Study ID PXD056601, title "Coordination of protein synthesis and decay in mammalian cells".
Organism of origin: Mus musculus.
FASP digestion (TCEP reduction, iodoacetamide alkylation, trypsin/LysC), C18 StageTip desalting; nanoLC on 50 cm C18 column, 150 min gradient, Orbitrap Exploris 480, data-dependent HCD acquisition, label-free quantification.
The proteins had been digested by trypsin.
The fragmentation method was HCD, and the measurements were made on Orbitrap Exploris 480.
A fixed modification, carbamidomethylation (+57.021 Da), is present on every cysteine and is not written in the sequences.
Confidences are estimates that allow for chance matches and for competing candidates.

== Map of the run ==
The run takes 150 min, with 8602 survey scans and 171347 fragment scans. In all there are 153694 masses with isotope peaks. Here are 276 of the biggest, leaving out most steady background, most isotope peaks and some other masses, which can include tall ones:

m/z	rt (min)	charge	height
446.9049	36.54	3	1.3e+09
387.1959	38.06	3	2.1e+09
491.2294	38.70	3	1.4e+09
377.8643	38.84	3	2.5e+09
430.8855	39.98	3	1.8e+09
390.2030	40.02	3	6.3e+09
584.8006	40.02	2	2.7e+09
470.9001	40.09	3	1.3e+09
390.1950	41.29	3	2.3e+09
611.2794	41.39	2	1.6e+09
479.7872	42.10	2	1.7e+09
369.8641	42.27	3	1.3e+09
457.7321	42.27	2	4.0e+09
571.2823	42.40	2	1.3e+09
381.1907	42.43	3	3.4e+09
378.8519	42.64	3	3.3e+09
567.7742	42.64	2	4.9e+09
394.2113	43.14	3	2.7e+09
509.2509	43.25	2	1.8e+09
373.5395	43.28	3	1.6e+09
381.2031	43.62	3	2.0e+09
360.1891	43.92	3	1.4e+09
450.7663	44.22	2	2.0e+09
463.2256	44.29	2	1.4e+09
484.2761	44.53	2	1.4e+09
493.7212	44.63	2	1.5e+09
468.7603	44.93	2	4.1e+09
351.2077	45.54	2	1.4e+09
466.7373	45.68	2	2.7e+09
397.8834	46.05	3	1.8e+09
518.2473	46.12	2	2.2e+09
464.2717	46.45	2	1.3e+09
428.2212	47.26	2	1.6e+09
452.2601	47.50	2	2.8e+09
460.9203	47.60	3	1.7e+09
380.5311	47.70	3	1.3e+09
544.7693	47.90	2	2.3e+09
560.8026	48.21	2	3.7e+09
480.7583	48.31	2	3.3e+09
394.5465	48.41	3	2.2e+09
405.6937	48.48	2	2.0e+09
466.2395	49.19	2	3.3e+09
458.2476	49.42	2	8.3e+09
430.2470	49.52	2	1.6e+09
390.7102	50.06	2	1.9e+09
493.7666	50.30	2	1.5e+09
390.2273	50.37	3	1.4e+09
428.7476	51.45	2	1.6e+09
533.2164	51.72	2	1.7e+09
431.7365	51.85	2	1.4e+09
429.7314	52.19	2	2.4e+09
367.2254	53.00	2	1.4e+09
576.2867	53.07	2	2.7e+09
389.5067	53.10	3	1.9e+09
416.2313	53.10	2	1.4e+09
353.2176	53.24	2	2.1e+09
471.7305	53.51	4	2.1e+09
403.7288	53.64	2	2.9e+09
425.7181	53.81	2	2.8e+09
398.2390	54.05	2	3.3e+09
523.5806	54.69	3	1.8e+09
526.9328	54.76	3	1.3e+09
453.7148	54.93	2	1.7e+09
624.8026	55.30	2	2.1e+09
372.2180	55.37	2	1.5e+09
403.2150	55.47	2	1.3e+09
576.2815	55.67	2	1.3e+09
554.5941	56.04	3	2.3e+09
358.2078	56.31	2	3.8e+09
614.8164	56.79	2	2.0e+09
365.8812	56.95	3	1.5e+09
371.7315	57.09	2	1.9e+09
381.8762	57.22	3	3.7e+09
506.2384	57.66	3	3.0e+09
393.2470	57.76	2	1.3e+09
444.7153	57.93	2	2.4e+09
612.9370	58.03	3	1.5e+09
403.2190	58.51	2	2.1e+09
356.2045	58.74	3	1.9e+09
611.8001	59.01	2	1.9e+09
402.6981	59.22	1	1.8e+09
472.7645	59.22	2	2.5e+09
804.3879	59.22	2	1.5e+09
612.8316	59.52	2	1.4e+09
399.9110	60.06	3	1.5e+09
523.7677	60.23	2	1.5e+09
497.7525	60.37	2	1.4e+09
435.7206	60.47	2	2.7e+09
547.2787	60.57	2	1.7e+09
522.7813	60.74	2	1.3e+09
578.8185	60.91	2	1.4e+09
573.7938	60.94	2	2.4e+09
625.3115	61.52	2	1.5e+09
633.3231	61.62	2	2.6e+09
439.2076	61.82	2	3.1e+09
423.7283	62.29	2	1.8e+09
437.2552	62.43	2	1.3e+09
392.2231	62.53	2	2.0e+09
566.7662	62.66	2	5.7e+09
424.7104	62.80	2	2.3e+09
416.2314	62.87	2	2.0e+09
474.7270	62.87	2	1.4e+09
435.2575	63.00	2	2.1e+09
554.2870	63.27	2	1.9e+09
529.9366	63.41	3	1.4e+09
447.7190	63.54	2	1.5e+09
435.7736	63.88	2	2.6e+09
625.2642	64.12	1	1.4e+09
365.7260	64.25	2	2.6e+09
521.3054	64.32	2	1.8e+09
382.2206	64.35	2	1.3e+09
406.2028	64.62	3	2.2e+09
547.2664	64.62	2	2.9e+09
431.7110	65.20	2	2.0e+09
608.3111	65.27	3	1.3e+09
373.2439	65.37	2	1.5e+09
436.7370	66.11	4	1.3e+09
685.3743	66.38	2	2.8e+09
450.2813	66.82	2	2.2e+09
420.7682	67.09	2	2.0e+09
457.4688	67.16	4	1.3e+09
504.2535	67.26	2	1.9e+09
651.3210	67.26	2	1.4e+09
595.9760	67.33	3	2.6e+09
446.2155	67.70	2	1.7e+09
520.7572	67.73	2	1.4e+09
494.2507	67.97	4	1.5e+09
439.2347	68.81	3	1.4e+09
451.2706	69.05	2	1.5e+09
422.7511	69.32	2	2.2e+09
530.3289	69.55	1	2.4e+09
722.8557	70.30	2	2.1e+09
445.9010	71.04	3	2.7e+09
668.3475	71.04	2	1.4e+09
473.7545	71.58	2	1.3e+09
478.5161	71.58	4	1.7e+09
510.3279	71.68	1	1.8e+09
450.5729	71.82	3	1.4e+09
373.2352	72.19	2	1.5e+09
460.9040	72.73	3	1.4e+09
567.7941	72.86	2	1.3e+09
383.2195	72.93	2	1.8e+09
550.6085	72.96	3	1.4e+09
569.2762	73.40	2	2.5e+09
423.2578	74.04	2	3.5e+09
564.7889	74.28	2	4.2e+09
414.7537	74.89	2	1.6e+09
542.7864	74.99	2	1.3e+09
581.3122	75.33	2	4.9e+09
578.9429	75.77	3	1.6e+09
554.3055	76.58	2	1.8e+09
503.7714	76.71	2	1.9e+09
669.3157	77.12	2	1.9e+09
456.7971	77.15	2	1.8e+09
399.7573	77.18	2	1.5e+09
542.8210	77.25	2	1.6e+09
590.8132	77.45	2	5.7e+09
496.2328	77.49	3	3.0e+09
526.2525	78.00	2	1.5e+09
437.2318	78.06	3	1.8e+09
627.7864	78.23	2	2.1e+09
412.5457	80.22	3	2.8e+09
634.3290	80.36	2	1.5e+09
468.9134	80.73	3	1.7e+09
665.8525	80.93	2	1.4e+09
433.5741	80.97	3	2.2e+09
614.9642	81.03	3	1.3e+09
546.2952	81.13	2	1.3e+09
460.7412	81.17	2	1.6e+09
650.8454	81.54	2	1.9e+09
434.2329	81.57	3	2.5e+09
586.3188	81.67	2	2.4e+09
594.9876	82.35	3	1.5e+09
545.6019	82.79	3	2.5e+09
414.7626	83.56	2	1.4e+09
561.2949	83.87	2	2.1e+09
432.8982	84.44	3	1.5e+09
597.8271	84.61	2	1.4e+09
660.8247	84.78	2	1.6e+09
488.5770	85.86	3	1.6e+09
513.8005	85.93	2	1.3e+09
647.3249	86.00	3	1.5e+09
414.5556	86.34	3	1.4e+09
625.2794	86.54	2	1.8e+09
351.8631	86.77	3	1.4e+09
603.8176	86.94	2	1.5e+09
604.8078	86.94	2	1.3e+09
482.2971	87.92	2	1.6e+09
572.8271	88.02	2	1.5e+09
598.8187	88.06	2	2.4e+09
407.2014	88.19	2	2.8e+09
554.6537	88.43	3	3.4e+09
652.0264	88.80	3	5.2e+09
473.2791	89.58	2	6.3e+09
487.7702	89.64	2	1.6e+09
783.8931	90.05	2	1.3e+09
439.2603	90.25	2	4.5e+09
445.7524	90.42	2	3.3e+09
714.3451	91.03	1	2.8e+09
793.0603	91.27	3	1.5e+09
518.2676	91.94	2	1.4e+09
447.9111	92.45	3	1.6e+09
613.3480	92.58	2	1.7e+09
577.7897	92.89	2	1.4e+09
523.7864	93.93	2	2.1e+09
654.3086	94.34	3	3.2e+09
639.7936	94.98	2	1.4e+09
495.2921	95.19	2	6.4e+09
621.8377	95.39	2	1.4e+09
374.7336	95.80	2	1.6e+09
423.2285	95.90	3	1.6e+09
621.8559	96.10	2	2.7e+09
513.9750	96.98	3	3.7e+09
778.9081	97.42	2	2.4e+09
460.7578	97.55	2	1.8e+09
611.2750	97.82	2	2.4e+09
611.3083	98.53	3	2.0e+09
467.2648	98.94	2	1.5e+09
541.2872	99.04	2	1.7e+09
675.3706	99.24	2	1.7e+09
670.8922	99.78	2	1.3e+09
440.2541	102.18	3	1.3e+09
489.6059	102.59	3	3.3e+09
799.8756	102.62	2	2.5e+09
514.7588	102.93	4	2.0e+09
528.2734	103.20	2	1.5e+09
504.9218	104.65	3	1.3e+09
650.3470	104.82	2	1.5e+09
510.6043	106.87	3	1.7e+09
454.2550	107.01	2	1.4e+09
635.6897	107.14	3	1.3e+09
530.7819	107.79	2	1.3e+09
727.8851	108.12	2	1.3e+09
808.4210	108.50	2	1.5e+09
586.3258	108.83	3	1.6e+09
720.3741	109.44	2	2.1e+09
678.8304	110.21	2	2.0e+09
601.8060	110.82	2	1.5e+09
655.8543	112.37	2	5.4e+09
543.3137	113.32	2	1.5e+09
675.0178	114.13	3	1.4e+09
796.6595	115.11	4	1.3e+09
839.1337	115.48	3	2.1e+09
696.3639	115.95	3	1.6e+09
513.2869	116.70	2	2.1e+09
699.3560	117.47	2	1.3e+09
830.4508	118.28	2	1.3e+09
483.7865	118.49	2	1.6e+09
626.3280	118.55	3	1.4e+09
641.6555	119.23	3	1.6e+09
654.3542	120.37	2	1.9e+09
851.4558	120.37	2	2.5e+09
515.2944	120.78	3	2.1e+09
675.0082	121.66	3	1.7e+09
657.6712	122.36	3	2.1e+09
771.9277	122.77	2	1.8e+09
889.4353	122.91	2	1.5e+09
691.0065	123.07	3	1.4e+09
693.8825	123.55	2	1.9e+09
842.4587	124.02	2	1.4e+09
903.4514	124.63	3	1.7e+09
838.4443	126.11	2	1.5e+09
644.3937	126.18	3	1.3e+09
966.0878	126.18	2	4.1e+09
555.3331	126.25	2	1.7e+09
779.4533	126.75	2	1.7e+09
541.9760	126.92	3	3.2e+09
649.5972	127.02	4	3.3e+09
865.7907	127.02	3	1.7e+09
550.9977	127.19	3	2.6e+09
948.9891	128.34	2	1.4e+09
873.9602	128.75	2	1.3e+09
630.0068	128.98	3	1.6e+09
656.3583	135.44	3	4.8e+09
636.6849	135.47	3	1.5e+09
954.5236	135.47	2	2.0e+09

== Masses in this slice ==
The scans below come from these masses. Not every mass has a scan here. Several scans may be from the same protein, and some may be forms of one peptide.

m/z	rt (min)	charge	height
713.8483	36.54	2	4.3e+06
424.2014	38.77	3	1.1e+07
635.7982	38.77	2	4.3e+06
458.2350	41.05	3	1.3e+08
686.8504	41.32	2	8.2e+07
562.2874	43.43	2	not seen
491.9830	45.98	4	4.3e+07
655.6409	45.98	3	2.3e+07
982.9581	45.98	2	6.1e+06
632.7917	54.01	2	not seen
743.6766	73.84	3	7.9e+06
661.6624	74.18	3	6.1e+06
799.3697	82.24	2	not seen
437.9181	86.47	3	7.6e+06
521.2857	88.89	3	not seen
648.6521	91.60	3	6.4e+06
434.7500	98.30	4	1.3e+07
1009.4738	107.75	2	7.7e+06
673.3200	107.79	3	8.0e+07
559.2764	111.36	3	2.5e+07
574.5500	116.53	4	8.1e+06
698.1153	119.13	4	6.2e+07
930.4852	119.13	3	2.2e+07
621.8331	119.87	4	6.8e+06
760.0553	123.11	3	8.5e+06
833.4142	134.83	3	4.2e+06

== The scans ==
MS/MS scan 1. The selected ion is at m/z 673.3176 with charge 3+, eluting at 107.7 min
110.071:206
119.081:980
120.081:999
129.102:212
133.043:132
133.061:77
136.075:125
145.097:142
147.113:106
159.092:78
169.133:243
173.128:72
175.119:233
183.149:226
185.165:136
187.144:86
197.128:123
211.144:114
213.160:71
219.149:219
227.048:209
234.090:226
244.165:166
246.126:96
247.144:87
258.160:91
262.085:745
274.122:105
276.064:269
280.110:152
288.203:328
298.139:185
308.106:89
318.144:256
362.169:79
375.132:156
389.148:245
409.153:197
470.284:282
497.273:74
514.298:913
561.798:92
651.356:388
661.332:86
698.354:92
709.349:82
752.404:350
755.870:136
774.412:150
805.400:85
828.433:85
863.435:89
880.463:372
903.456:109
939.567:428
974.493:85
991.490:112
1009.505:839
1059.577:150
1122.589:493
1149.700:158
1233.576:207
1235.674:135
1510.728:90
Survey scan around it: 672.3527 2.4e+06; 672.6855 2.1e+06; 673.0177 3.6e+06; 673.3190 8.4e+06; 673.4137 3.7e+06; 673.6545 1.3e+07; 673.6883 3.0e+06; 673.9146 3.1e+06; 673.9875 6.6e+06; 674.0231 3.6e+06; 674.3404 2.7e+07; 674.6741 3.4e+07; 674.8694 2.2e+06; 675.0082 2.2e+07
Assignments:
175.12  y1 +R
288.20  y2 +I
514.30  y4 +PE
651.36  y5 +H
752.40  y6 +T
880.46  y7 +Q
1009.51  y8 +E
1122.59  y9 +I
561.80  y9^2
1235.67  y10 +L
698.35  y11^2 +C
1510.73  y12 +D
755.87  y12^2
805.40  y13^2 +V
262.09  b2 +TC
409.15  b3 +F
497.27  y4-NH3
863.44  y7-NH3
991.49  y8-H2O
234.09  a2
219.15  FV-CO internal
246.13  CL-CO internal
247.14  FV internal
274.12  CL internal
276.06  DC internal
280.11  CF-CO internal
308.11  CF internal
362.17  FVD internal
375.13  VDC internal
389.15  DCL internal
110.07  H immonium
120.08  F immonium
133.04  C(cam) immonium
Call: TCFVDCLIEQTHPEIR
Certainty: 99%
Other candidates: nothing close

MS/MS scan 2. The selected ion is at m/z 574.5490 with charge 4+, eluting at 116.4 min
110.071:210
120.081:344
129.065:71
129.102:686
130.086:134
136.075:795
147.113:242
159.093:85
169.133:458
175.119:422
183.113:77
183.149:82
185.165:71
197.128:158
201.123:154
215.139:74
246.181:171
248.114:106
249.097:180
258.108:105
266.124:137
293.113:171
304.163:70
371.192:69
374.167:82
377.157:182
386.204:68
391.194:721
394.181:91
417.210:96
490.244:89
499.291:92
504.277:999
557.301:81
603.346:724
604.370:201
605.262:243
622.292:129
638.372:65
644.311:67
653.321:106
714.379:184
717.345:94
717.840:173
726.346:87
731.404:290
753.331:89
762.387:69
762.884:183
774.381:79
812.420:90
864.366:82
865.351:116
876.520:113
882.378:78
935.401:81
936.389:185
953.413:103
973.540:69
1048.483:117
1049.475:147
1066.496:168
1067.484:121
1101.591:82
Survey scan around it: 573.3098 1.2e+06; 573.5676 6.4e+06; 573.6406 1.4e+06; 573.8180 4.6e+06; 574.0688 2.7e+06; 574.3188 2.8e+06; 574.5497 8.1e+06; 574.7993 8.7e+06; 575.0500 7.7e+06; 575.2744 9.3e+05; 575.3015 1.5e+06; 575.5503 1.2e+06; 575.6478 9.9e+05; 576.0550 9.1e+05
Assignments:
175.12  y1 +R
304.16  y2 +E
391.19  y3 +S
504.28  y4 +L
603.35  y5 +V
731.40  y6 +Q
973.54  y8 +EL
1101.59  y9 +Q
266.12  b2 +QH
394.18  b3 +Q
622.29  b5 +LD
753.33  b6 +M
882.38  b7 +E
953.41  b8 +A
1066.50  b9 +L
726.35  b12^2 +KQE
374.17  y3-NH3
714.38  y6-NH3
248.11  b2-H2O
249.10  b2-NH3
377.16  b3-NH3
490.24  b4-NH3
605.26  b5-NH3
864.37  b7-H2O
865.35  b7-NH3
935.40  b8-H2O
936.39  b8-NH3
1048.48  b9-H2O
1049.48  b9-NH3
653.32  b11-NH3^2
717.35  b12-H2O^2
717.84  b12-NH3^2
774.38  b13-NH3^2
183.11  LS-H2O internal
201.12  LS internal
258.11  QE internal
371.19  QEL internal
386.20  KQE internal
499.29  LKQE internal
110.07  H immonium
Call: QHQLDMEALKQELQVLSER
Certainty: 99%
Other candidates: nothing close

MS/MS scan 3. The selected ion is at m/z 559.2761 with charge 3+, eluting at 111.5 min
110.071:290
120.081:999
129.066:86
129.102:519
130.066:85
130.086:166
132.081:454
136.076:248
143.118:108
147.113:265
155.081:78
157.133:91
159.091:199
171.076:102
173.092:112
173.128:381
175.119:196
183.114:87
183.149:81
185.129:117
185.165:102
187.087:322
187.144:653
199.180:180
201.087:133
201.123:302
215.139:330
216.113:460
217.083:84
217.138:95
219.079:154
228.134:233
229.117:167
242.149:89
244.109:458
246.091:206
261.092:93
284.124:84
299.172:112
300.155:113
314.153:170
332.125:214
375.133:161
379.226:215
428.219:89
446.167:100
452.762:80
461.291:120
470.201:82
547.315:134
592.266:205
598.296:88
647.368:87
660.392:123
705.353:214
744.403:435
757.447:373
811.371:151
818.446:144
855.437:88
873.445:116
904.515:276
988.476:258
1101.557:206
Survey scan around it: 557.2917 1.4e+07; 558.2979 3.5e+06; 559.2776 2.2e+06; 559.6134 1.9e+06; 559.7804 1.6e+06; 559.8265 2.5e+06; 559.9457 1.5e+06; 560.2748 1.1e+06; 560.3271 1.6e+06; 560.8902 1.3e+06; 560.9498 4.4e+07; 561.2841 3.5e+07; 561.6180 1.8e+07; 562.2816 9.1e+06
Assignments:
147.11  y1 +K
461.29  y3 +WK
744.40  y6 +PGE
873.45  y7 +E
988.48  y8 +D
1101.56  y9 +L
244.11  b2 +GW
129.10  y1-H2O
130.09  y1-NH3
855.44  y7-H2O
428.22  y7-H2O^2
216.11  a2
284.12  EPG internal
470.20  PGEW internal
598.30  PGEWK internal
159.09  W immonium
Call: GWMSILDEPGEWKK
Certainty: 99%
Other candidates: nothing close

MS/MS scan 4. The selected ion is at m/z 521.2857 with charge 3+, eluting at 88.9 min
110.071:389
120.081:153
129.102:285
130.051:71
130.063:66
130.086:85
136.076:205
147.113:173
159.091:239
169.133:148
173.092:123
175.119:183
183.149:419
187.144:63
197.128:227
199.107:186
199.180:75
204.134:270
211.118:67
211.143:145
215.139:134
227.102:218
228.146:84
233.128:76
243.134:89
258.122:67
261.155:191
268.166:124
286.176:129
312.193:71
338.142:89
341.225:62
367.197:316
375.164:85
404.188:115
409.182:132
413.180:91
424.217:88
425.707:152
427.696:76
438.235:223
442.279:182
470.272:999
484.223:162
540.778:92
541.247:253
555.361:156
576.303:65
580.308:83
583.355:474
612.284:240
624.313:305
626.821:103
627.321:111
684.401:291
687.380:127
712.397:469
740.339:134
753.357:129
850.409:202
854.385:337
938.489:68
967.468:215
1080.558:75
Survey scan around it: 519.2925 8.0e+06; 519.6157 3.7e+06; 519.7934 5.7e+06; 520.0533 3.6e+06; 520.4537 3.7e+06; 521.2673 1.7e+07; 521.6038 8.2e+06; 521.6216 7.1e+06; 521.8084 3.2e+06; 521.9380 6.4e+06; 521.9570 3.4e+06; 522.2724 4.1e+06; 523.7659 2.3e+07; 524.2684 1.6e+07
Assignments:
175.12  y1 +R
404.19  y3 +ND
541.25  y4 +H
612.28  y5 +A
740.34  y6 +Q
854.39  y7 +N
427.70  y7^2
967.47  y8 +L
1080.56  y9 +L
540.78  y9^2
576.30  y10^2 +A
626.82  y11^2 +T
197.13  b2 +VP
169.13  a2
268.17  LTA-H2O internal
286.18  LTA internal
312.19  PLT internal
110.07  H immonium
627.32  y11^2+i
Call: VPLTALLNQAHNDR
Certainty: 99%
Other candidates: nothing close

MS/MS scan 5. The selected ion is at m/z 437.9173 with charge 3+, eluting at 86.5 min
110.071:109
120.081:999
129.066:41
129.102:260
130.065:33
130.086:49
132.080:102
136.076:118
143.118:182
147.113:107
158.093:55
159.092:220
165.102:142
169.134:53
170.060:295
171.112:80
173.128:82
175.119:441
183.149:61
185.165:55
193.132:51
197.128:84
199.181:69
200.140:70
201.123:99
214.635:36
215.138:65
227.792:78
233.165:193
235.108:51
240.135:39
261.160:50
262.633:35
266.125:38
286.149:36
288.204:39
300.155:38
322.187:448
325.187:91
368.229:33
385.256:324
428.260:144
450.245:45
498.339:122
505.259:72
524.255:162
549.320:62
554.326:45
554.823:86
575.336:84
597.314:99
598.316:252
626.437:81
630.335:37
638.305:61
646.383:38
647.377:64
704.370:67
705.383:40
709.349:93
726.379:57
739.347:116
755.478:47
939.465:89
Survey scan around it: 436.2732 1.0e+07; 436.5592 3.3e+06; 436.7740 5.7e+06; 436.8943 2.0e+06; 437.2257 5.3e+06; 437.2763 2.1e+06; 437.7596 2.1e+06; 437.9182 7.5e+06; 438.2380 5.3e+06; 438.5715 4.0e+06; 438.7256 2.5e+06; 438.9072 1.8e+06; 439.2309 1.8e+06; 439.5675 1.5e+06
Assignments:
175.12  y1 +R
288.20  y2 +L
385.26  y3 +P
193.13  y3^2
498.34  y4 +L
626.44  y5 +K
755.48  y6 +E
158.09  y1-NH3
368.23  y3-NH3
554.33  y9-H2O^2
554.82  y9-NH3^2
159.09  W immonium
Call: WQELEKLPLR
Certainty: 99%
Other candidates: nothing close
Apparently also in the isolation window: FLISLTNPHDR [z=3] - b2 261.16, y4 524.26, y5 638.31, y6 739.35, y8 939.47

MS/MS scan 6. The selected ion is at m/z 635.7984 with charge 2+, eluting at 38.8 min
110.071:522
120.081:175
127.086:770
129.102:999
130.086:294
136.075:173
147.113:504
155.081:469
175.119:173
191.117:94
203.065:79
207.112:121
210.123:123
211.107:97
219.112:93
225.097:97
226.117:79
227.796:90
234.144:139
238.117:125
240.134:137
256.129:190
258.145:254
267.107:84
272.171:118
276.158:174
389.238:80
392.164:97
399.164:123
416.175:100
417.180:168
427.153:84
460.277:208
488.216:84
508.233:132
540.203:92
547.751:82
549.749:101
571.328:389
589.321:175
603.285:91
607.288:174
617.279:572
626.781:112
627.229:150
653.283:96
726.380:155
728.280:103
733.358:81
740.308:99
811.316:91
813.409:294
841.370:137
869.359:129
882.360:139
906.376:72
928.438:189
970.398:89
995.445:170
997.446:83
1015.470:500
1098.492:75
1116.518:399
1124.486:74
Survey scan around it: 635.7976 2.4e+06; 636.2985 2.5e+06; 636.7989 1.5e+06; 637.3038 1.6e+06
Assignments:
147.11  y1 +K
276.16  y2 +E
389.24  y3 +L
460.28  y4 +A
589.32  y5 +E
726.38  y6 +H
813.41  y7 +S
928.44  y8 +D
1015.47  y9 +S
508.23  y9^2
1116.52  y10 +T
607.29  y11^2 +P
155.08  b2 +GP
256.13  b3 +T
811.32  b8
882.36  b9 +A
995.45  b10 +L
1124.49  b11 +E
129.10  y1-H2O
130.09  y1-NH3
258.15  y2-H2O
238.12  b3-H2O
127.09  a2
203.07  SD internal
225.10  SH internal
267.11  HE internal
110.07  H immonium
Call: GPTSDSHEALEK
Certainty: 99%
Other candidates: nothing close

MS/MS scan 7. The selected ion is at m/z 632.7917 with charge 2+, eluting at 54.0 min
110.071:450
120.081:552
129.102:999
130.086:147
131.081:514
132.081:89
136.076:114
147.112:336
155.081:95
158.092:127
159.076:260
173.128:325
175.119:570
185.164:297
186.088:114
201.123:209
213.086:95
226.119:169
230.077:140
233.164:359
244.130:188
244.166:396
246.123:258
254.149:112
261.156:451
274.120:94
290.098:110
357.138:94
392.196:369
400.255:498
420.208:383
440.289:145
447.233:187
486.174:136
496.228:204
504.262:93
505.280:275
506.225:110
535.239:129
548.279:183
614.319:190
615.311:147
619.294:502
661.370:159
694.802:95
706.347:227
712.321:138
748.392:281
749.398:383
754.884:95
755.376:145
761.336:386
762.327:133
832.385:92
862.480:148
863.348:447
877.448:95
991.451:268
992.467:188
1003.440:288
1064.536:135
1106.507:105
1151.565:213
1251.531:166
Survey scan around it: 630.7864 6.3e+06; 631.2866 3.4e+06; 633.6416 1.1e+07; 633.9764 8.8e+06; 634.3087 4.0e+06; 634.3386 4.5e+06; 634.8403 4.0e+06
Assignments:
147.11  y1 +K
261.16  y2 +N
392.20  y3 +M
505.28  y4 +I
661.37  y6 +GV
748.39  y7 +S
877.45  y8 +E
992.47  y9 +D
1106.51  y10 +N
159.08  b2 +SA
129.10  y1-H2O
130.09  y1-NH3
244.13  y2-NH3
131.08  a2
Call: SANDESGVIMNK
Certainty: 99%
Other candidates: nothing close
Apparently also in the isolation window: VLGQLHGGPSSCSATGTNR [z=3] - y1 175.12, y4 447.23, y5 548.28, y7 706.35, y13 1251.53

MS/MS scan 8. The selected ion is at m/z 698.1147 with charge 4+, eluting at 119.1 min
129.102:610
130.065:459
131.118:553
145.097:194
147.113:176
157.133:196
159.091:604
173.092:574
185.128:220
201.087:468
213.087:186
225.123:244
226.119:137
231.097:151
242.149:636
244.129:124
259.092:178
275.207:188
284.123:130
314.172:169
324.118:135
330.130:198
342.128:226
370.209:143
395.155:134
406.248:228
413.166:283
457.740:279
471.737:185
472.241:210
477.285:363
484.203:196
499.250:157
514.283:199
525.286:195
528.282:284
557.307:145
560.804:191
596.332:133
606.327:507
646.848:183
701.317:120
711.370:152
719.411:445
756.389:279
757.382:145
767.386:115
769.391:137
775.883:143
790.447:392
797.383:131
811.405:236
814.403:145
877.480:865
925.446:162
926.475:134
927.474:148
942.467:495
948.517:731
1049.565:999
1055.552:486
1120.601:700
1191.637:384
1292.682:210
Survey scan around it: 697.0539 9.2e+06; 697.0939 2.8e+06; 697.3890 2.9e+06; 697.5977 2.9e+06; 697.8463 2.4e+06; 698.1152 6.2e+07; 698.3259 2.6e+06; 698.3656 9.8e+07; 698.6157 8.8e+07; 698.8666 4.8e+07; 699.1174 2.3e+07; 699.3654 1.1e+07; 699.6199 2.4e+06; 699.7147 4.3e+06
Assignments:
147.11  y1 +K
275.21  y2 +K
406.25  y3 +M
477.29  y4 +A
606.33  y5 +E
719.41  y6 +I
790.45  y7 +A
877.48  y8 +S
948.52  y9 +A
1049.57  y10 +T
525.29  y10^2
1120.60  y11 +A
560.80  y11^2
1191.64  y12 +A
1292.68  y13 +T
646.85  y13^2
711.37  y14^2 +E
775.88  y15^2 +E
811.41  y16^2 +A
242.15  b2 +LQ
370.21  b3 +Q
499.25  b4 +E
756.39  b6 +KE
942.47  b7 +W
471.74  b7^2
1055.55  b8 +L
528.28  b8^2
129.10  y1-H2O
225.12  b2-NH3
925.45  b7-NH3
145.10  TA-CO internal
157.13  LA-CO internal
173.09  TA internal
185.13  LA internal
201.09  AE internal
213.09  ET-H2O internal
226.12  TAA-H2O internal
231.10  ET internal
244.13  TAA internal
259.09  EE internal
314.17  LAE internal
330.13  AEE internal
557.31  KEWL internal
159.09  W immonium
472.24  b7^2+i
Call: LQQEKEWLLAEETAATASAIEAMKK
Certainty: 99%
Other candidates: nothing close

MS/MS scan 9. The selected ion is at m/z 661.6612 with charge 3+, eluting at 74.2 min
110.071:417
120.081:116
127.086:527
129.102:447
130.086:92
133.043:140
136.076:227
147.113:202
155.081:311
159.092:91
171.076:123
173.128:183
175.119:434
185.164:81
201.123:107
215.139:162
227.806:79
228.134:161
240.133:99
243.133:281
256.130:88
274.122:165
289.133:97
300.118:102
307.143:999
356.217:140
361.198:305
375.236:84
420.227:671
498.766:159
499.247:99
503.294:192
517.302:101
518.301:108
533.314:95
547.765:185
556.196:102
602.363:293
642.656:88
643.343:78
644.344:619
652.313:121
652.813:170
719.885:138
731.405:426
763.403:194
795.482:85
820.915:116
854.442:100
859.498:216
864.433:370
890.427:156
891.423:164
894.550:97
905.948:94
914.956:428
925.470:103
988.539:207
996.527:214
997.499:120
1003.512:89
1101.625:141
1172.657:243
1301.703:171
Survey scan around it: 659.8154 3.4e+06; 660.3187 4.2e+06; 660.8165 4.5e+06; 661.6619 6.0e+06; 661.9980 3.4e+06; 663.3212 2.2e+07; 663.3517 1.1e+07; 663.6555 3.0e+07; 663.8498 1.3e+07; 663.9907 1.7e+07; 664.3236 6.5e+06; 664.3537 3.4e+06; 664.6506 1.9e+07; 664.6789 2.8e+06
Against scan 6, this peptide measures about 712.38 Da heavier. Shared peaks include that scan's b2 and b3. Moved by the same mass: scan 6's y1 to 859.50 (y7 here), y2 to 988.54 (y8 here), y3 to 1101.63 (y9 here), y4 to 1172.66 (y10 here), y5 to 1301.70 (y11 here).
Assignments:
175.12  y1 +R
375.24  y3 +SL
503.29  y4 +Q
602.36  y5 +V
731.41  y6 +E
859.50  y7 +K
988.54  y8 +E
1101.63  y9 +L
1172.66  y10 +A
1301.70  y11 +E
719.89  y12^2 +H
763.40  y13^2 +S
820.92  y14^2 +D
864.43  y15^2 +S
914.96  y16^2 +T
642.66  y17^3 +P
155.08  b2 +GP
256.13  b3 +T
905.95  y16-H2O^2
127.09  a2
228.13  a3
110.07  H immonium
Call: GPTSDSHEALEKEVQSLR
Certainty: 99%
Other candidates: nothing close

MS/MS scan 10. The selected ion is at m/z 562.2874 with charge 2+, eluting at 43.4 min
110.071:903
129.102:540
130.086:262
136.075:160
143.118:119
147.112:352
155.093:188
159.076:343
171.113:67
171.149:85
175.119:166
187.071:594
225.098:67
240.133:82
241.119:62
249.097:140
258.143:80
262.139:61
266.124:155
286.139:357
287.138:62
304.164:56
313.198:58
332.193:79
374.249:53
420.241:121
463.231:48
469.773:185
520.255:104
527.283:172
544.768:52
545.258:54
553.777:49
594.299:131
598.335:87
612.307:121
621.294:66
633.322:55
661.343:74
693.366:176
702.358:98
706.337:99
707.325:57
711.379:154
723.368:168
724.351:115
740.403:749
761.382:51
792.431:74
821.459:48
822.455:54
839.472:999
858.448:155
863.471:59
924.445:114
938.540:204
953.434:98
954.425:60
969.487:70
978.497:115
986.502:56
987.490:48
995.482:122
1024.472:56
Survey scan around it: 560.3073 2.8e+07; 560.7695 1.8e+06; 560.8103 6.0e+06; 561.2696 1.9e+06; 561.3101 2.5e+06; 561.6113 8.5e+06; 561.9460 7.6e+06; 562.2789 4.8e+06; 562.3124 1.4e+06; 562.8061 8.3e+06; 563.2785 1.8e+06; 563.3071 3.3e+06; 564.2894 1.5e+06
Assignments:
175.12  y1 +R
633.32  y5
761.38  y6 +Q
924.45  y7 +Y
995.48  y8 +A
553.78  precursor-NH3^2
136.08  Y immonium
Call: KAYQEELSR
Certainty: 90%
Other candidates: nothing close

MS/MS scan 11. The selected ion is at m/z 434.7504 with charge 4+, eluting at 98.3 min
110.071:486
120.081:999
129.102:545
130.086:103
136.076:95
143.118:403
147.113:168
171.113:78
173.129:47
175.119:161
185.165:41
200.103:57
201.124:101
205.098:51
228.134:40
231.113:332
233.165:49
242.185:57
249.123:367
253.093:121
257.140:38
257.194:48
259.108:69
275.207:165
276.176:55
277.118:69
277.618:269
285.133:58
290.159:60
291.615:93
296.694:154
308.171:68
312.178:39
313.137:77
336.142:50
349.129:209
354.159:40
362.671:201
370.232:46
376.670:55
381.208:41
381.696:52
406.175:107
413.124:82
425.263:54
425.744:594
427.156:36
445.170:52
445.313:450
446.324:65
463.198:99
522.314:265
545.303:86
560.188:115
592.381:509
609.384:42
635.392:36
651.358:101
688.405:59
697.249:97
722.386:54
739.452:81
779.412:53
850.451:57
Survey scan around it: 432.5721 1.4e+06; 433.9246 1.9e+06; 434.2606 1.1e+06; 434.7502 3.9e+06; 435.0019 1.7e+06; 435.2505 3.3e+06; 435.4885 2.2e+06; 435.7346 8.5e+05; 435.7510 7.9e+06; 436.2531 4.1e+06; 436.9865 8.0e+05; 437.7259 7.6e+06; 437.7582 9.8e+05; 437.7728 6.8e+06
Assignments:
175.12  y1 +R
312.18  y2 +H
425.26  y3 +L
522.31  y4 +P
651.36  y5 +E
779.41  y6 +Q
850.45  y7 +A
688.41  b6
381.21  y6-H2O^2
381.70  y6-NH3^2
110.07  H immonium
120.08  F immonium
Call: FKILDAVVAQEPLHR
Certainty: 99%
Other candidates: nothing close

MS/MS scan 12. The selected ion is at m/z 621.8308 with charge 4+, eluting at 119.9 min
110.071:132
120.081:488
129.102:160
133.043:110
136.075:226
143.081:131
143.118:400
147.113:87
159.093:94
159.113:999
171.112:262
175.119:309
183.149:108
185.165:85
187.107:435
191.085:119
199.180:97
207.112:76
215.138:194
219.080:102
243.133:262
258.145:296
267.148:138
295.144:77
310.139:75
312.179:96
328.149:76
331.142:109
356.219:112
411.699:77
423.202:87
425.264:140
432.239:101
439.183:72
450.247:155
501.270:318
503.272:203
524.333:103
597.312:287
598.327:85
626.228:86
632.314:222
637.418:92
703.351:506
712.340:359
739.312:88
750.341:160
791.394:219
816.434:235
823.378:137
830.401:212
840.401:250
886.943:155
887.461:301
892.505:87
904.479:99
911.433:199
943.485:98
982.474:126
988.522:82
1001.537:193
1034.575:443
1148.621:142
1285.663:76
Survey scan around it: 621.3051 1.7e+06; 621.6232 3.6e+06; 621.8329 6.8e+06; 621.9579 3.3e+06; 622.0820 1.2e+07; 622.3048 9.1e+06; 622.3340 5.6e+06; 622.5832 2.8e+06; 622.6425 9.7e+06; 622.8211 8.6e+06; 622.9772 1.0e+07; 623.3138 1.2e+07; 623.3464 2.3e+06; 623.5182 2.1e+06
Assignments:
175.12  y1 +R
312.18  y2 +H
425.26  y3 +I
524.33  y4 +V
637.42  y5 +L
1034.58  y9
1148.62  y10 +N
1285.66  y11 +H
830.40  y14^2 +CDV
886.94  y15^2 +I
943.49  y16^2 +L
187.11  b2 +SV
258.15  b3 +A
432.24  y7-NH3^2
159.11  a2
356.22  LEL internal
110.07  H immonium
133.04  C(cam) immonium
Call: SVAVLELICDVHNPGQDLVIHR
Certainty: 99%
Other candidates: nothing close
Apparently also in the isolation window: FFQPTEMAAQDFFQR [z=3] - b2 295.14, b3 423.20, y3 450.25, y4 597.31, y5 712.34, b6 750.34, y6 840.40, y7 911.43, y8 982.47

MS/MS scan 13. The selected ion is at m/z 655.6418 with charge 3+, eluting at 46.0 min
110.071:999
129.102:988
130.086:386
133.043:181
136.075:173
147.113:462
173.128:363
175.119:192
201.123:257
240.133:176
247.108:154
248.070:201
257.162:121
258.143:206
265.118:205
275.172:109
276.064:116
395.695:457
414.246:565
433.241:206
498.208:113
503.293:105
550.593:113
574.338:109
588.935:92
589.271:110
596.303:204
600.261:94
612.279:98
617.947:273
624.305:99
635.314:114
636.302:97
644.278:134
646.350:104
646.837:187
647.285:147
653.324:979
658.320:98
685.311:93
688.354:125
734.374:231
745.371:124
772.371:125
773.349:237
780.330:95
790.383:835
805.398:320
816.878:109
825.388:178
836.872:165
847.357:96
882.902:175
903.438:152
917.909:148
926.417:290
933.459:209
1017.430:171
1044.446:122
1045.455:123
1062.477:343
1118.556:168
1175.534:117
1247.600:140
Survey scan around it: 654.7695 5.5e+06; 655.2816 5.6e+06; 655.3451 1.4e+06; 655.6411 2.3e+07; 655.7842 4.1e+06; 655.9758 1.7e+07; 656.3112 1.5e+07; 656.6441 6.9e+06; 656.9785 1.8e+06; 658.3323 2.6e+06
Assignments:
147.11  y1 +K
275.17  y2 +Q
433.24  y4 +GT
596.30  y5 +Y
653.32  y6 +G
790.38  y7 +H
395.70  y7^2
1118.56  y10 +NTL
1247.60  y11 +E
624.31  y11^2
688.35  y12^2 +K
745.37  y13^2 +N
825.39  y14^2 +C
550.59  y14^3
882.90  y15^2 +D
588.94  y15^3
926.42  y16^2 +S
617.95  y16^3
201.12  b2 +LS
847.36  b7
1175.53  b10 +NTL
685.31  b12^2 +HG
129.10  y1-H2O
130.09  y1-NH3
257.16  y2-H2O
258.14  y2-NH3
635.31  y6-H2O
636.30  y6-NH3
772.37  y7-H2O
773.35  y7-NH3
816.88  y14-NH3^2
917.91  y16-NH3^2
1044.45  b9-H2O
836.87  b15-H2O^2
173.13  a2
248.07  DC-CO internal
276.06  DC internal
110.07  H immonium
133.04  C(cam) immonium
136.08  Y immonium
589.27  y15^3+i
1045.46  b9-H2O+i
Call: LSDCNKENTLHGYGTQK
Certainty: 99%
Other candidates: nothing close

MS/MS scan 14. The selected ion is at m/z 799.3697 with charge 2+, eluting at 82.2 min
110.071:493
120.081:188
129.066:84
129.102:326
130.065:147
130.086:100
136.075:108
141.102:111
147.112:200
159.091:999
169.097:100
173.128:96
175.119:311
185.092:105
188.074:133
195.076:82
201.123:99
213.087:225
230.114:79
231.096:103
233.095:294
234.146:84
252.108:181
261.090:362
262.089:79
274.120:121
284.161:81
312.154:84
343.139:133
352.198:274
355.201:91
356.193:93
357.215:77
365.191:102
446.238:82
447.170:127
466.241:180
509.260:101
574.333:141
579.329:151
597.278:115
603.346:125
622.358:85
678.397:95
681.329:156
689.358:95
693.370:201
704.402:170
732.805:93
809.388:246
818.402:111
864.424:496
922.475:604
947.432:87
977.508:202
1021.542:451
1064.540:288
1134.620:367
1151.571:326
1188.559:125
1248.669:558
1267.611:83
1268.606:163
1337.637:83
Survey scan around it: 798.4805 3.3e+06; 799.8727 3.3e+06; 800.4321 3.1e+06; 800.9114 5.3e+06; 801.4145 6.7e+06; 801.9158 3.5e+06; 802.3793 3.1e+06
Assignments:
147.11  y1 +K
603.35  y5
864.42  y7 +CT
977.51  y8 +I
1064.54  y9 +S
1151.57  y10 +S
261.09  b2 +ME
447.17  b3 +W
129.10  y1-H2O
130.09  y1-NH3
357.22  y3-NH3
233.10  a2
356.19  QQV internal
159.09  W immonium
Call: MEWSSICTTQQVK
Certainty: 99%
Other candidates: nothing close

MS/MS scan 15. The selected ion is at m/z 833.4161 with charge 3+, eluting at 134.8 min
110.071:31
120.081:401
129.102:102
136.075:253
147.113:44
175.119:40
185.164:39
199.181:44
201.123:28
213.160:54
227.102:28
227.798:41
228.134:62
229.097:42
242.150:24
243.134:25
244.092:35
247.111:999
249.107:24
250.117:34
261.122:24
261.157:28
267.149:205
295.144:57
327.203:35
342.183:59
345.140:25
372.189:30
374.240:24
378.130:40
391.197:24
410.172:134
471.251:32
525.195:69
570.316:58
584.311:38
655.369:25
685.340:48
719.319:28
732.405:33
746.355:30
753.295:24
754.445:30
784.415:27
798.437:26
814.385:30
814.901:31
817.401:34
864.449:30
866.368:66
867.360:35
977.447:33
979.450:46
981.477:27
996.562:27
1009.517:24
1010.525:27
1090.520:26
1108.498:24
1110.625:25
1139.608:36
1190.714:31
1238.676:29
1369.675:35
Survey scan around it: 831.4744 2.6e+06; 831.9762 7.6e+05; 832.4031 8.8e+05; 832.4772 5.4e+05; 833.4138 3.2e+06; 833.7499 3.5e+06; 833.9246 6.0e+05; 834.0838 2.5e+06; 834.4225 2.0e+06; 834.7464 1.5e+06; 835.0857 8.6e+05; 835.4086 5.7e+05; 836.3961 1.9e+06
Assignments:
247.11  y2 +PM
295.14  b2 +FF
410.17  b3 +D
525.20  b4 +D
753.30  b6 +PM
866.37  b7 +L
979.45  b8 +L
1108.50  b9 +E
267.15  a2
185.16  VL-CO internal
213.16  VL internal
228.13  LN internal
243.13  LE internal
244.09  QD internal
261.12  YP internal
327.20  VLN internal
342.18  PML internal
372.19  KQD internal
378.13  FDD internal
391.20  LNY internal
584.31  PMLLE internal
120.08  F immonium
136.08  Y immonium
Call: FFDDPMLLELAKQDVVLNYPM
Certainty: 90%
Other candidates: nothing close

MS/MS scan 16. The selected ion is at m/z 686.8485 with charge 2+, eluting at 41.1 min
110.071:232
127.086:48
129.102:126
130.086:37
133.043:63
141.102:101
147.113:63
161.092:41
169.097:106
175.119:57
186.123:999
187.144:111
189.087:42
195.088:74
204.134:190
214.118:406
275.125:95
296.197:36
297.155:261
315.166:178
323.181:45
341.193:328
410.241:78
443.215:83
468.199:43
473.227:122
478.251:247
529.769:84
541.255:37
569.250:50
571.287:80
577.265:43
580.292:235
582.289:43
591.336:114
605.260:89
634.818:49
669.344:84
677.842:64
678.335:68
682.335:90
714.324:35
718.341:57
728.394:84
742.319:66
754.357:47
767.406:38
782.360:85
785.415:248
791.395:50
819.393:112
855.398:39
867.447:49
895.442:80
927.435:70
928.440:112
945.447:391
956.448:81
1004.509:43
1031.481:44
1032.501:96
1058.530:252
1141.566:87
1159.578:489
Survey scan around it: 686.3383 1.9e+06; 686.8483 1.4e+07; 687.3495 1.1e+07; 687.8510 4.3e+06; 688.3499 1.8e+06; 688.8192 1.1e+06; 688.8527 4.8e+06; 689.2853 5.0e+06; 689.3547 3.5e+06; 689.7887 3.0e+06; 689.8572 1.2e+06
Assignments:
147.11  y1 +K
204.13  y2 +G
341.19  y3 +H
478.25  y4 +H
591.34  y5 +L
728.39  y6 +H
785.42  y7 +G
945.45  y8 +C
473.23  y8^2
1058.53  y9 +L
529.77  y9^2
1159.58  y10 +T
580.29  y10^2
214.12  b2 +NV
315.17  b3 +T
782.36  b7
895.44  b8 +L
1032.50  b9 +H
129.10  y1-H2O
130.09  y1-NH3
323.18  y3-H2O
1141.57  y10-H2O
571.29  y10-H2O^2
297.16  b3-H2O
410.24  b4-H2O
186.12  a2
867.45  a8
1004.51  a9
677.84  precursor-H2O^2
678.34  precursor-NH3^2
195.09  GH internal
275.13  HH internal
468.20  LCGH internal
110.07  H immonium
133.04  C(cam) immonium
Call: NVTLCGHLHHGK
Certainty: 99%
Other candidates: nothing close

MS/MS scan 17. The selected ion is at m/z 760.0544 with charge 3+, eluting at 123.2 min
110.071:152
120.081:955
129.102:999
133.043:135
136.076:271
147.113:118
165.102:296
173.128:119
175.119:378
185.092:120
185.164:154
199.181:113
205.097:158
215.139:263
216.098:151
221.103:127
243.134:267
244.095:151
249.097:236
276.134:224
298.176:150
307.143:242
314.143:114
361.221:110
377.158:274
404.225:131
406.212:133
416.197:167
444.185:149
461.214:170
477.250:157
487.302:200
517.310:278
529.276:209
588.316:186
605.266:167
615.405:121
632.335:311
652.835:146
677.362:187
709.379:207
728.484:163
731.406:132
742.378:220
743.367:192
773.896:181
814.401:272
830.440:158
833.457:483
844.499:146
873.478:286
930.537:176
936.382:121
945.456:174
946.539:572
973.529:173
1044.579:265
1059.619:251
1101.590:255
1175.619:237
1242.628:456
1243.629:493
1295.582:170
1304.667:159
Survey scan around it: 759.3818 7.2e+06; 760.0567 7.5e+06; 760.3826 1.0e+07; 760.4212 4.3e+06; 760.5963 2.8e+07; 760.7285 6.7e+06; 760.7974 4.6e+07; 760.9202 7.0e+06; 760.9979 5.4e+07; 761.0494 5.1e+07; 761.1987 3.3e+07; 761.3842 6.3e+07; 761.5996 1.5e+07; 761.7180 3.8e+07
Relative to scan 2, the neutral mass is about 17.03 Da lighter. Shared peaks include that scan's y1, y6, y8 and y9. Shifted by that mass: that scan's b2 to 249.10, b3 to 377.16, b5 to 605.27, b8 to 936.38.
Assignments:
175.12  y1 +R
731.41  y6
844.50  y7 +L
973.53  y8 +E
1101.59  y9 +Q
249.10  b2 +(-17.03)-QH
377.16  b3 +Q
605.27  b5 +LD
936.38  b8 +MEA
221.10  a2
110.07  H immonium
Call: (-17.03)-QHQLDMEALKQELQVLSER
Certainty: 90%
Other candidates: nothing close
Apparently also in the isolation window: FGANAILGVSLAVCK [z=2] - y1 147.11, b2 205.10, b3 276.13, y2 307.14, y3 406.21, b5 461.21, y4 477.25, y6 677.36, y8 833.46, y9 946.54, y10 1059.62

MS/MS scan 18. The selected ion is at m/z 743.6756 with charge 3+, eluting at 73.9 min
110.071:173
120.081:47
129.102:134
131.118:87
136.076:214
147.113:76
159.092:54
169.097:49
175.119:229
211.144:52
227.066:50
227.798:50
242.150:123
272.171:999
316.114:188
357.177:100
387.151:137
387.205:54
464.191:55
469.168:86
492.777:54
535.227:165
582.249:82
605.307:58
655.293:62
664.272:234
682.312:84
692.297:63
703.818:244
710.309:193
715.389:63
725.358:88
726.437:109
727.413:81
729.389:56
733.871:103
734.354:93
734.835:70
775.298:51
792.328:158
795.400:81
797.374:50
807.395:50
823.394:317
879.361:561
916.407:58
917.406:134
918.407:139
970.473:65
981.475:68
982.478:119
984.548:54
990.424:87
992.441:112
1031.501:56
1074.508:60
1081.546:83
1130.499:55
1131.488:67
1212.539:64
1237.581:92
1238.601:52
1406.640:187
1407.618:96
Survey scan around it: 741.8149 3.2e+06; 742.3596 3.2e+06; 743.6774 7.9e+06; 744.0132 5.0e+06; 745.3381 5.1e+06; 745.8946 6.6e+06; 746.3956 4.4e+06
Assignments:
175.12  y1 +R
464.19  y3 +CE
535.23  y4 +A
664.27  y5 +E
792.33  y6 +Q
879.36  y7 +S
992.44  y8 +I
1212.54  y10 +GY
655.29  y11^2 +P
1406.64  y12 +P
703.82  y12^2
242.15  b2 +LQ
710.31  b6
823.39  b7 +I
1074.51  b10 +PPG
1237.58  b11 +Y
775.30  y6-NH3
692.30  b6-H2O
682.31  a6
795.40  a7
211.14  IP internal
469.17  EDSH internal
110.07  H immonium
136.08  Y immonium
Call: LQEDSHIPPGYISQEACER
Certainty: 99%
Other candidates: nothing close

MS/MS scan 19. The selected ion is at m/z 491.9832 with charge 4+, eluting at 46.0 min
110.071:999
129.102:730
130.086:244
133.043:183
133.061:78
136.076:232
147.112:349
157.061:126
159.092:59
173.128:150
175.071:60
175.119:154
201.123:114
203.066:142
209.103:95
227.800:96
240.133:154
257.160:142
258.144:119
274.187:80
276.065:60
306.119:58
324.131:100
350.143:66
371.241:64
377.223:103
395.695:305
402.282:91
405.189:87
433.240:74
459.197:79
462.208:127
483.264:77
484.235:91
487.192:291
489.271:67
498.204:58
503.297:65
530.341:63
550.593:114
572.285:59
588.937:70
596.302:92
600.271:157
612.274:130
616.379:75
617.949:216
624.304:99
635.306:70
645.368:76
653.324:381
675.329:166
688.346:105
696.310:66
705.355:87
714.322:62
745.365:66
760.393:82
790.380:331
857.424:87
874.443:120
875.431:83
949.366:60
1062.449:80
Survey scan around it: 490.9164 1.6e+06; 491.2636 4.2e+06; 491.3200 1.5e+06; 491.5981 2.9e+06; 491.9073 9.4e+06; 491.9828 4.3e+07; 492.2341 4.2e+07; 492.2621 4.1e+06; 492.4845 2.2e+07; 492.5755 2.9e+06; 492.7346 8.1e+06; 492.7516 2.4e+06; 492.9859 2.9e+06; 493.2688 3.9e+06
The same neutral mass as scan 13, at another charge and at about the same time. The peaks in common include scan 13's y7, y7^2, y11^2, y12^2, y13^2, y14^3, y15^3 and y16^3.
Assignments:
147.11  y1 +K
433.24  y4 +GTQ
596.30  y5 +Y
653.32  y6 +G
790.38  y7 +H
395.70  y7^2
624.30  y11^2
688.35  y12^2 +K
745.37  y13^2 +N
550.59  y14^3 +C
588.94  y15^3 +D
617.95  y16^3 +S
201.12  b2 +LS
1062.45  b9
129.10  y1-H2O
130.09  y1-NH3
257.16  y2-H2O
258.14  y2-NH3
635.31  y6-H2O
173.13  a2
175.07  SD-CO internal
203.07  SD internal
276.07  DC internal
110.07  H immonium
133.04  C(cam) immonium
136.08  Y immonium
Call: LSDCNKENTLHGYGTQK
Certainty: 99%
Other candidates: nothing close

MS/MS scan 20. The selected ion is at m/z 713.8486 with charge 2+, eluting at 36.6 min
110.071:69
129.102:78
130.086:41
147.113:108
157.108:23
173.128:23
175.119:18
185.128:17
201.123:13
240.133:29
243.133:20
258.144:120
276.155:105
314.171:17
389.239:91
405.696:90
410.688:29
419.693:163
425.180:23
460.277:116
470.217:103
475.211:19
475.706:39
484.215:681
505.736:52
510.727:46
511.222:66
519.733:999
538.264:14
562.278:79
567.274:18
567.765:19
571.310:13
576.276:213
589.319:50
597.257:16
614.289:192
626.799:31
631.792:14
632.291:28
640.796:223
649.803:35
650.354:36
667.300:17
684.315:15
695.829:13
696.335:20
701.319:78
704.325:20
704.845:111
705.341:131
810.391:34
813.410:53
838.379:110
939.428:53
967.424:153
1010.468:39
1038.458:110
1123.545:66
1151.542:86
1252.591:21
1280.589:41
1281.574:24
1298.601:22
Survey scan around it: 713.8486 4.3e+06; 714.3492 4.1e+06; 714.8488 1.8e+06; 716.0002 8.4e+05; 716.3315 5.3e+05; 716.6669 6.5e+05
Relative to scan 6, the neutral mass is about 156.10 Da heavier. The peaks in common include scan 6's y1, y2, y3, y4, y5 and y7. Shifted by that mass: scan 6's b8 to 967.42 (b9 here), b9 to 1038.46 (b10 here), b10 to 1151.54 (b11 here), b11 to 1280.59 (b12 here).
Assignments:
147.11  y1 +K
276.16  y2 +E
389.24  y3 +L
460.28  y4 +A
589.32  y5 +E
813.41  y7 +SH
614.29  b6
701.32  b7 +S
838.38  b8 +H
419.69  b8^2
967.42  b9 +E
484.22  b9^2
1038.46  b10 +A
519.73  b10^2
1151.54  b11 +L
576.28  b11^2
1280.59  b12 +E
640.80  b12^2
129.10  y1-H2O
130.09  y1-NH3
258.14  y2-H2O
571.31  y5-H2O
626.80  y12-H2O^2
597.26  b6-NH3
410.69  b8-H2O^2
475.21  b9-H2O^2
475.71  b9-NH3^2
510.73  b10-H2O^2
511.22  b10-NH3^2
567.27  b11-H2O^2
567.77  b11-NH3^2
631.79  b12-H2O^2
939.43  a9
1010.47  a10
1123.55  a11
1252.59  a12
704.85  precursor-H2O^2
705.34  precursor-NH3^2
185.13  AL internal
243.13  LE internal
314.17  EAL internal
425.18  SHEA internal
110.07  H immonium
Call: RGPTSDSHEALEK
Certainty: 99%
Other candidates: nothing close

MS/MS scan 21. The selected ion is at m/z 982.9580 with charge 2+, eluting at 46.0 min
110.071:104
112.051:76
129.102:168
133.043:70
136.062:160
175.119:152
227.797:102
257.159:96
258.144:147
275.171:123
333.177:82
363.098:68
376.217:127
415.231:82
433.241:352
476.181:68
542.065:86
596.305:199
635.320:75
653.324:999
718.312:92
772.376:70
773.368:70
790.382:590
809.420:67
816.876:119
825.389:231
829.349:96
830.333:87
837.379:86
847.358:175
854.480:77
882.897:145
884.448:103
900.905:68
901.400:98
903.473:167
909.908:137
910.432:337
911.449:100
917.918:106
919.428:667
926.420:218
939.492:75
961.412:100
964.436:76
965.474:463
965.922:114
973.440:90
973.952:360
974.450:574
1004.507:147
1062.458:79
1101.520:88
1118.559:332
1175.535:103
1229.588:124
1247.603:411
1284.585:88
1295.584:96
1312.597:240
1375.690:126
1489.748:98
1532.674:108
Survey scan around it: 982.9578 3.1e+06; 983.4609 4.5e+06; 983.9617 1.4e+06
The same neutral mass as scan 13, in a different charge state and at about the same time. Shared peaks include scan 13's y5, y6, y7, y10, y11, y14^2, y15^2 and y16^2.
Assignments:
275.17  y2 +QK
376.22  y3 +T
433.24  y4 +G
596.31  y5 +Y
653.32  y6 +G
790.38  y7 +H
903.47  y8 +L
1004.51  y9 +T
1118.56  y10 +N
1247.60  y11 +E
1375.69  y12 +K
1489.75  y13 +N
825.39  y14^2 +C
882.90  y15^2 +D
926.42  y16^2 +S
476.18  b4
718.31  b6 +NK
847.36  b7 +E
961.41  b8 +N
1062.46  b9 +T
1175.54  b10 +L
1312.60  b11 +H
1532.67  b13 +GY
909.91  b16^2 +GTQ
129.10  y1-H2O
257.16  y2-H2O
258.14  y2-NH3
415.23  y4-H2O
635.32  y6-H2O
772.38  y7-H2O
773.37  y7-NH3
1101.52  y10-NH3
1229.59  y11-H2O
816.88  y14-NH3^2
829.35  b7-H2O
830.33  b7-NH3
1295.58  b11-NH3
900.91  b16-H2O^2
901.40  b16-NH3^2
973.95  precursor-H2O^2
974.45  precursor-NH3^2
363.10  SDC internal
110.07  H immonium
133.04  C(cam) immonium
Call: LSDCNKENTLHGYGTQK
Certainty: 99%
Other candidates: nothing close

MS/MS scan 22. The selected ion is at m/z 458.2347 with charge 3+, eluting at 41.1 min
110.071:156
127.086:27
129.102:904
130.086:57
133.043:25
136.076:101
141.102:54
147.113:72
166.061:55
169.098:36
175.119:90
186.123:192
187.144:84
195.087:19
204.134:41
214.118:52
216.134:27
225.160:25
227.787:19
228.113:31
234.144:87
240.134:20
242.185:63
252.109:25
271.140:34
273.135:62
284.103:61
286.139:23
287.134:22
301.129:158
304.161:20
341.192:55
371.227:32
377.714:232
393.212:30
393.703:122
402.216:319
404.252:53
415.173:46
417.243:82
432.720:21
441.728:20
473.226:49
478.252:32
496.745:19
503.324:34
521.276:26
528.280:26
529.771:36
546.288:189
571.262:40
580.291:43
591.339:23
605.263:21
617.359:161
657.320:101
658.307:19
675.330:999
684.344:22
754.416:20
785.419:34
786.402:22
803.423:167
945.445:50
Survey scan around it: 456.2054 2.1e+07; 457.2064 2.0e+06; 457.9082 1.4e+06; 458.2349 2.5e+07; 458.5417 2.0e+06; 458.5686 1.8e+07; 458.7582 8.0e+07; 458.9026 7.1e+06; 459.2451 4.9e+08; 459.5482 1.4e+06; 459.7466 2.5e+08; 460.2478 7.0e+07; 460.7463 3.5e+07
The same neutral mass as scan 16, at another charge and at about the same time. Shared peaks include scan 16's y3, y4, y5, y7, y8, y8^2, y9^2 and y10^2.
Assignments:
147.11  y1 +K
204.13  y2 +G
341.19  y3 +H
478.25  y4 +H
591.34  y5 +L
785.42  y7 +GH
393.21  y7^2
945.45  y8 +C
473.23  y8^2
529.77  y9^2 +L
580.29  y10^2 +T
214.12  b2 +NV
129.10  y1-H2O
130.09  y1-NH3
186.12  a2
110.07  H immonium
133.04  C(cam) immonium
Call: NVTLCGHLHHGK
Certainty: 99%
Other candidates: nothing close

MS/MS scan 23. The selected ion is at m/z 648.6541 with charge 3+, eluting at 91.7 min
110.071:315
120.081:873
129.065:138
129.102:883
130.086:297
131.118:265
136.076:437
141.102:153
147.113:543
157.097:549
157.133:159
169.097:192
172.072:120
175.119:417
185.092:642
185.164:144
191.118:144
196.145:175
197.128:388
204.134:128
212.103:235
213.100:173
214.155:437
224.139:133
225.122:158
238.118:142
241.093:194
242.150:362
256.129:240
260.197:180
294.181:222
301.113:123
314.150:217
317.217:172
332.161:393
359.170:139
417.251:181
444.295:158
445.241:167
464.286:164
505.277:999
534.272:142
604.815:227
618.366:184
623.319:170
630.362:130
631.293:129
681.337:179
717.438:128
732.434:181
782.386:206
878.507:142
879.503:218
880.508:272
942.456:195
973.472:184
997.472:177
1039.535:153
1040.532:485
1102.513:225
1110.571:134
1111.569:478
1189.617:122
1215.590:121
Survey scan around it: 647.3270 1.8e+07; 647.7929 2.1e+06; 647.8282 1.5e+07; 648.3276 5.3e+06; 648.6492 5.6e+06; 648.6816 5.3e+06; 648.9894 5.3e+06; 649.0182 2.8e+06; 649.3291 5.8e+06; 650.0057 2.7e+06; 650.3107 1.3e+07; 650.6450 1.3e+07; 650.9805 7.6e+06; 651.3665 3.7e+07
Assignments:
175.12  y1 +R
534.27  y4 +MLD
681.34  y5 +F
782.39  y6 +T
997.47  y8 +SQ
1110.57  y9 +I
623.32  b12-H2O^2
191.12  a2
120.08  F immonium
Call: FASSKDPTISQTFMLDR
Certainty: 90%
Other candidates: nothing close

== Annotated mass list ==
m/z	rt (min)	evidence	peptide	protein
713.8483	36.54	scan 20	RGPTSDSHEALEK	Triobp
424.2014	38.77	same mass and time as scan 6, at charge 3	GPTSDSHEALEK	Triobp
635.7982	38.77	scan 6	GPTSDSHEALEK	Triobp
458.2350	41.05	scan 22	NVTLCGHLHHGK	Eftud2
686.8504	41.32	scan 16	NVTLCGHLHHGK	Eftud2
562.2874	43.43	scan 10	KAYQEELSR	Triobp
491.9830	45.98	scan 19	LSDCNKENTLHGYGTQK	Triobp
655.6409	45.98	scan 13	LSDCNKENTLHGYGTQK	Triobp
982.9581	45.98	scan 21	LSDCNKENTLHGYGTQK	Triobp
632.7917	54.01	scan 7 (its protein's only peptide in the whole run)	SANDESGVIMNK	Raet1a (or a close relative) (rests on one peptide)
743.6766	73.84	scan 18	LQEDSHIPPGYISQEACER	Triobp
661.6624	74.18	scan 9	GPTSDSHEALEKEVQSLR	Triobp
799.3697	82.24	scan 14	MEWSSICTTQQVK	Gtf3c4
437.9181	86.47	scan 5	WQELEKLPLR	Triobp
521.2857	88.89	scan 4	VPLTALLNQAHNDR	Triobp
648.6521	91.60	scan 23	FASSKDPTISQTFMLDR	Gtf3c4
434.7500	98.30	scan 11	FKILDAVVAQEPLHR	Eftud2
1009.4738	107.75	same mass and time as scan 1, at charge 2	TCFVDCLIEQTHPEIR	Eftud2
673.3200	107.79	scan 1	TCFVDCLIEQTHPEIR	Eftud2
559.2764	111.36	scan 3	GWMSILDEPGEWKK	Triobp
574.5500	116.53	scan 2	QHQLDMEALKQELQVLSER	Triobp
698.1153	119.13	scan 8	LQQEKEWLLAEETAATASAIEAMKK	Triobp
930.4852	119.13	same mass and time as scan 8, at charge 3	LQQEKEWLLAEETAATASAIEAMKK	Triobp
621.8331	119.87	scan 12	SVAVLELICDVHNPGQDLVIHR	Gtf3c4
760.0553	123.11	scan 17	(-17.03)-QHQLDMEALKQELQVLSER	Triobp
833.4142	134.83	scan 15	FFDDPMLLELAKQDVVLNYPM	Eftud2

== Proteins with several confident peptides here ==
- Scans 1, 11, 15, 16 and 22: 4 peptides of 116 kDa U5 small nuclear ribonucleoprotein component (Eftud2, O08810). These scans cover residues 130-157, 788-802 and 951-971 of its 971 residues.
- Scans 2, 3, 4, 5, 6, 8, 9, 10, 13, 17, 18, 19, 20 and 21: 11 peptides of TRIO and F-actin-binding protein (Triobp, Q99KW3). These scans cover residues 1445-1458, 1546-1562, 1680-1689, 1694-1726, 1745-1763, 1790-1822 and 1840-1858 of its 2014 residues.
- Scans 12, 14 and 23: 3 peptides of General transcription factor 3C polypeptide 4 (Gtf3c4, Q8BMQ2). These scans cover residues 81-102, 129-145 and 247-259 of its 817 residues.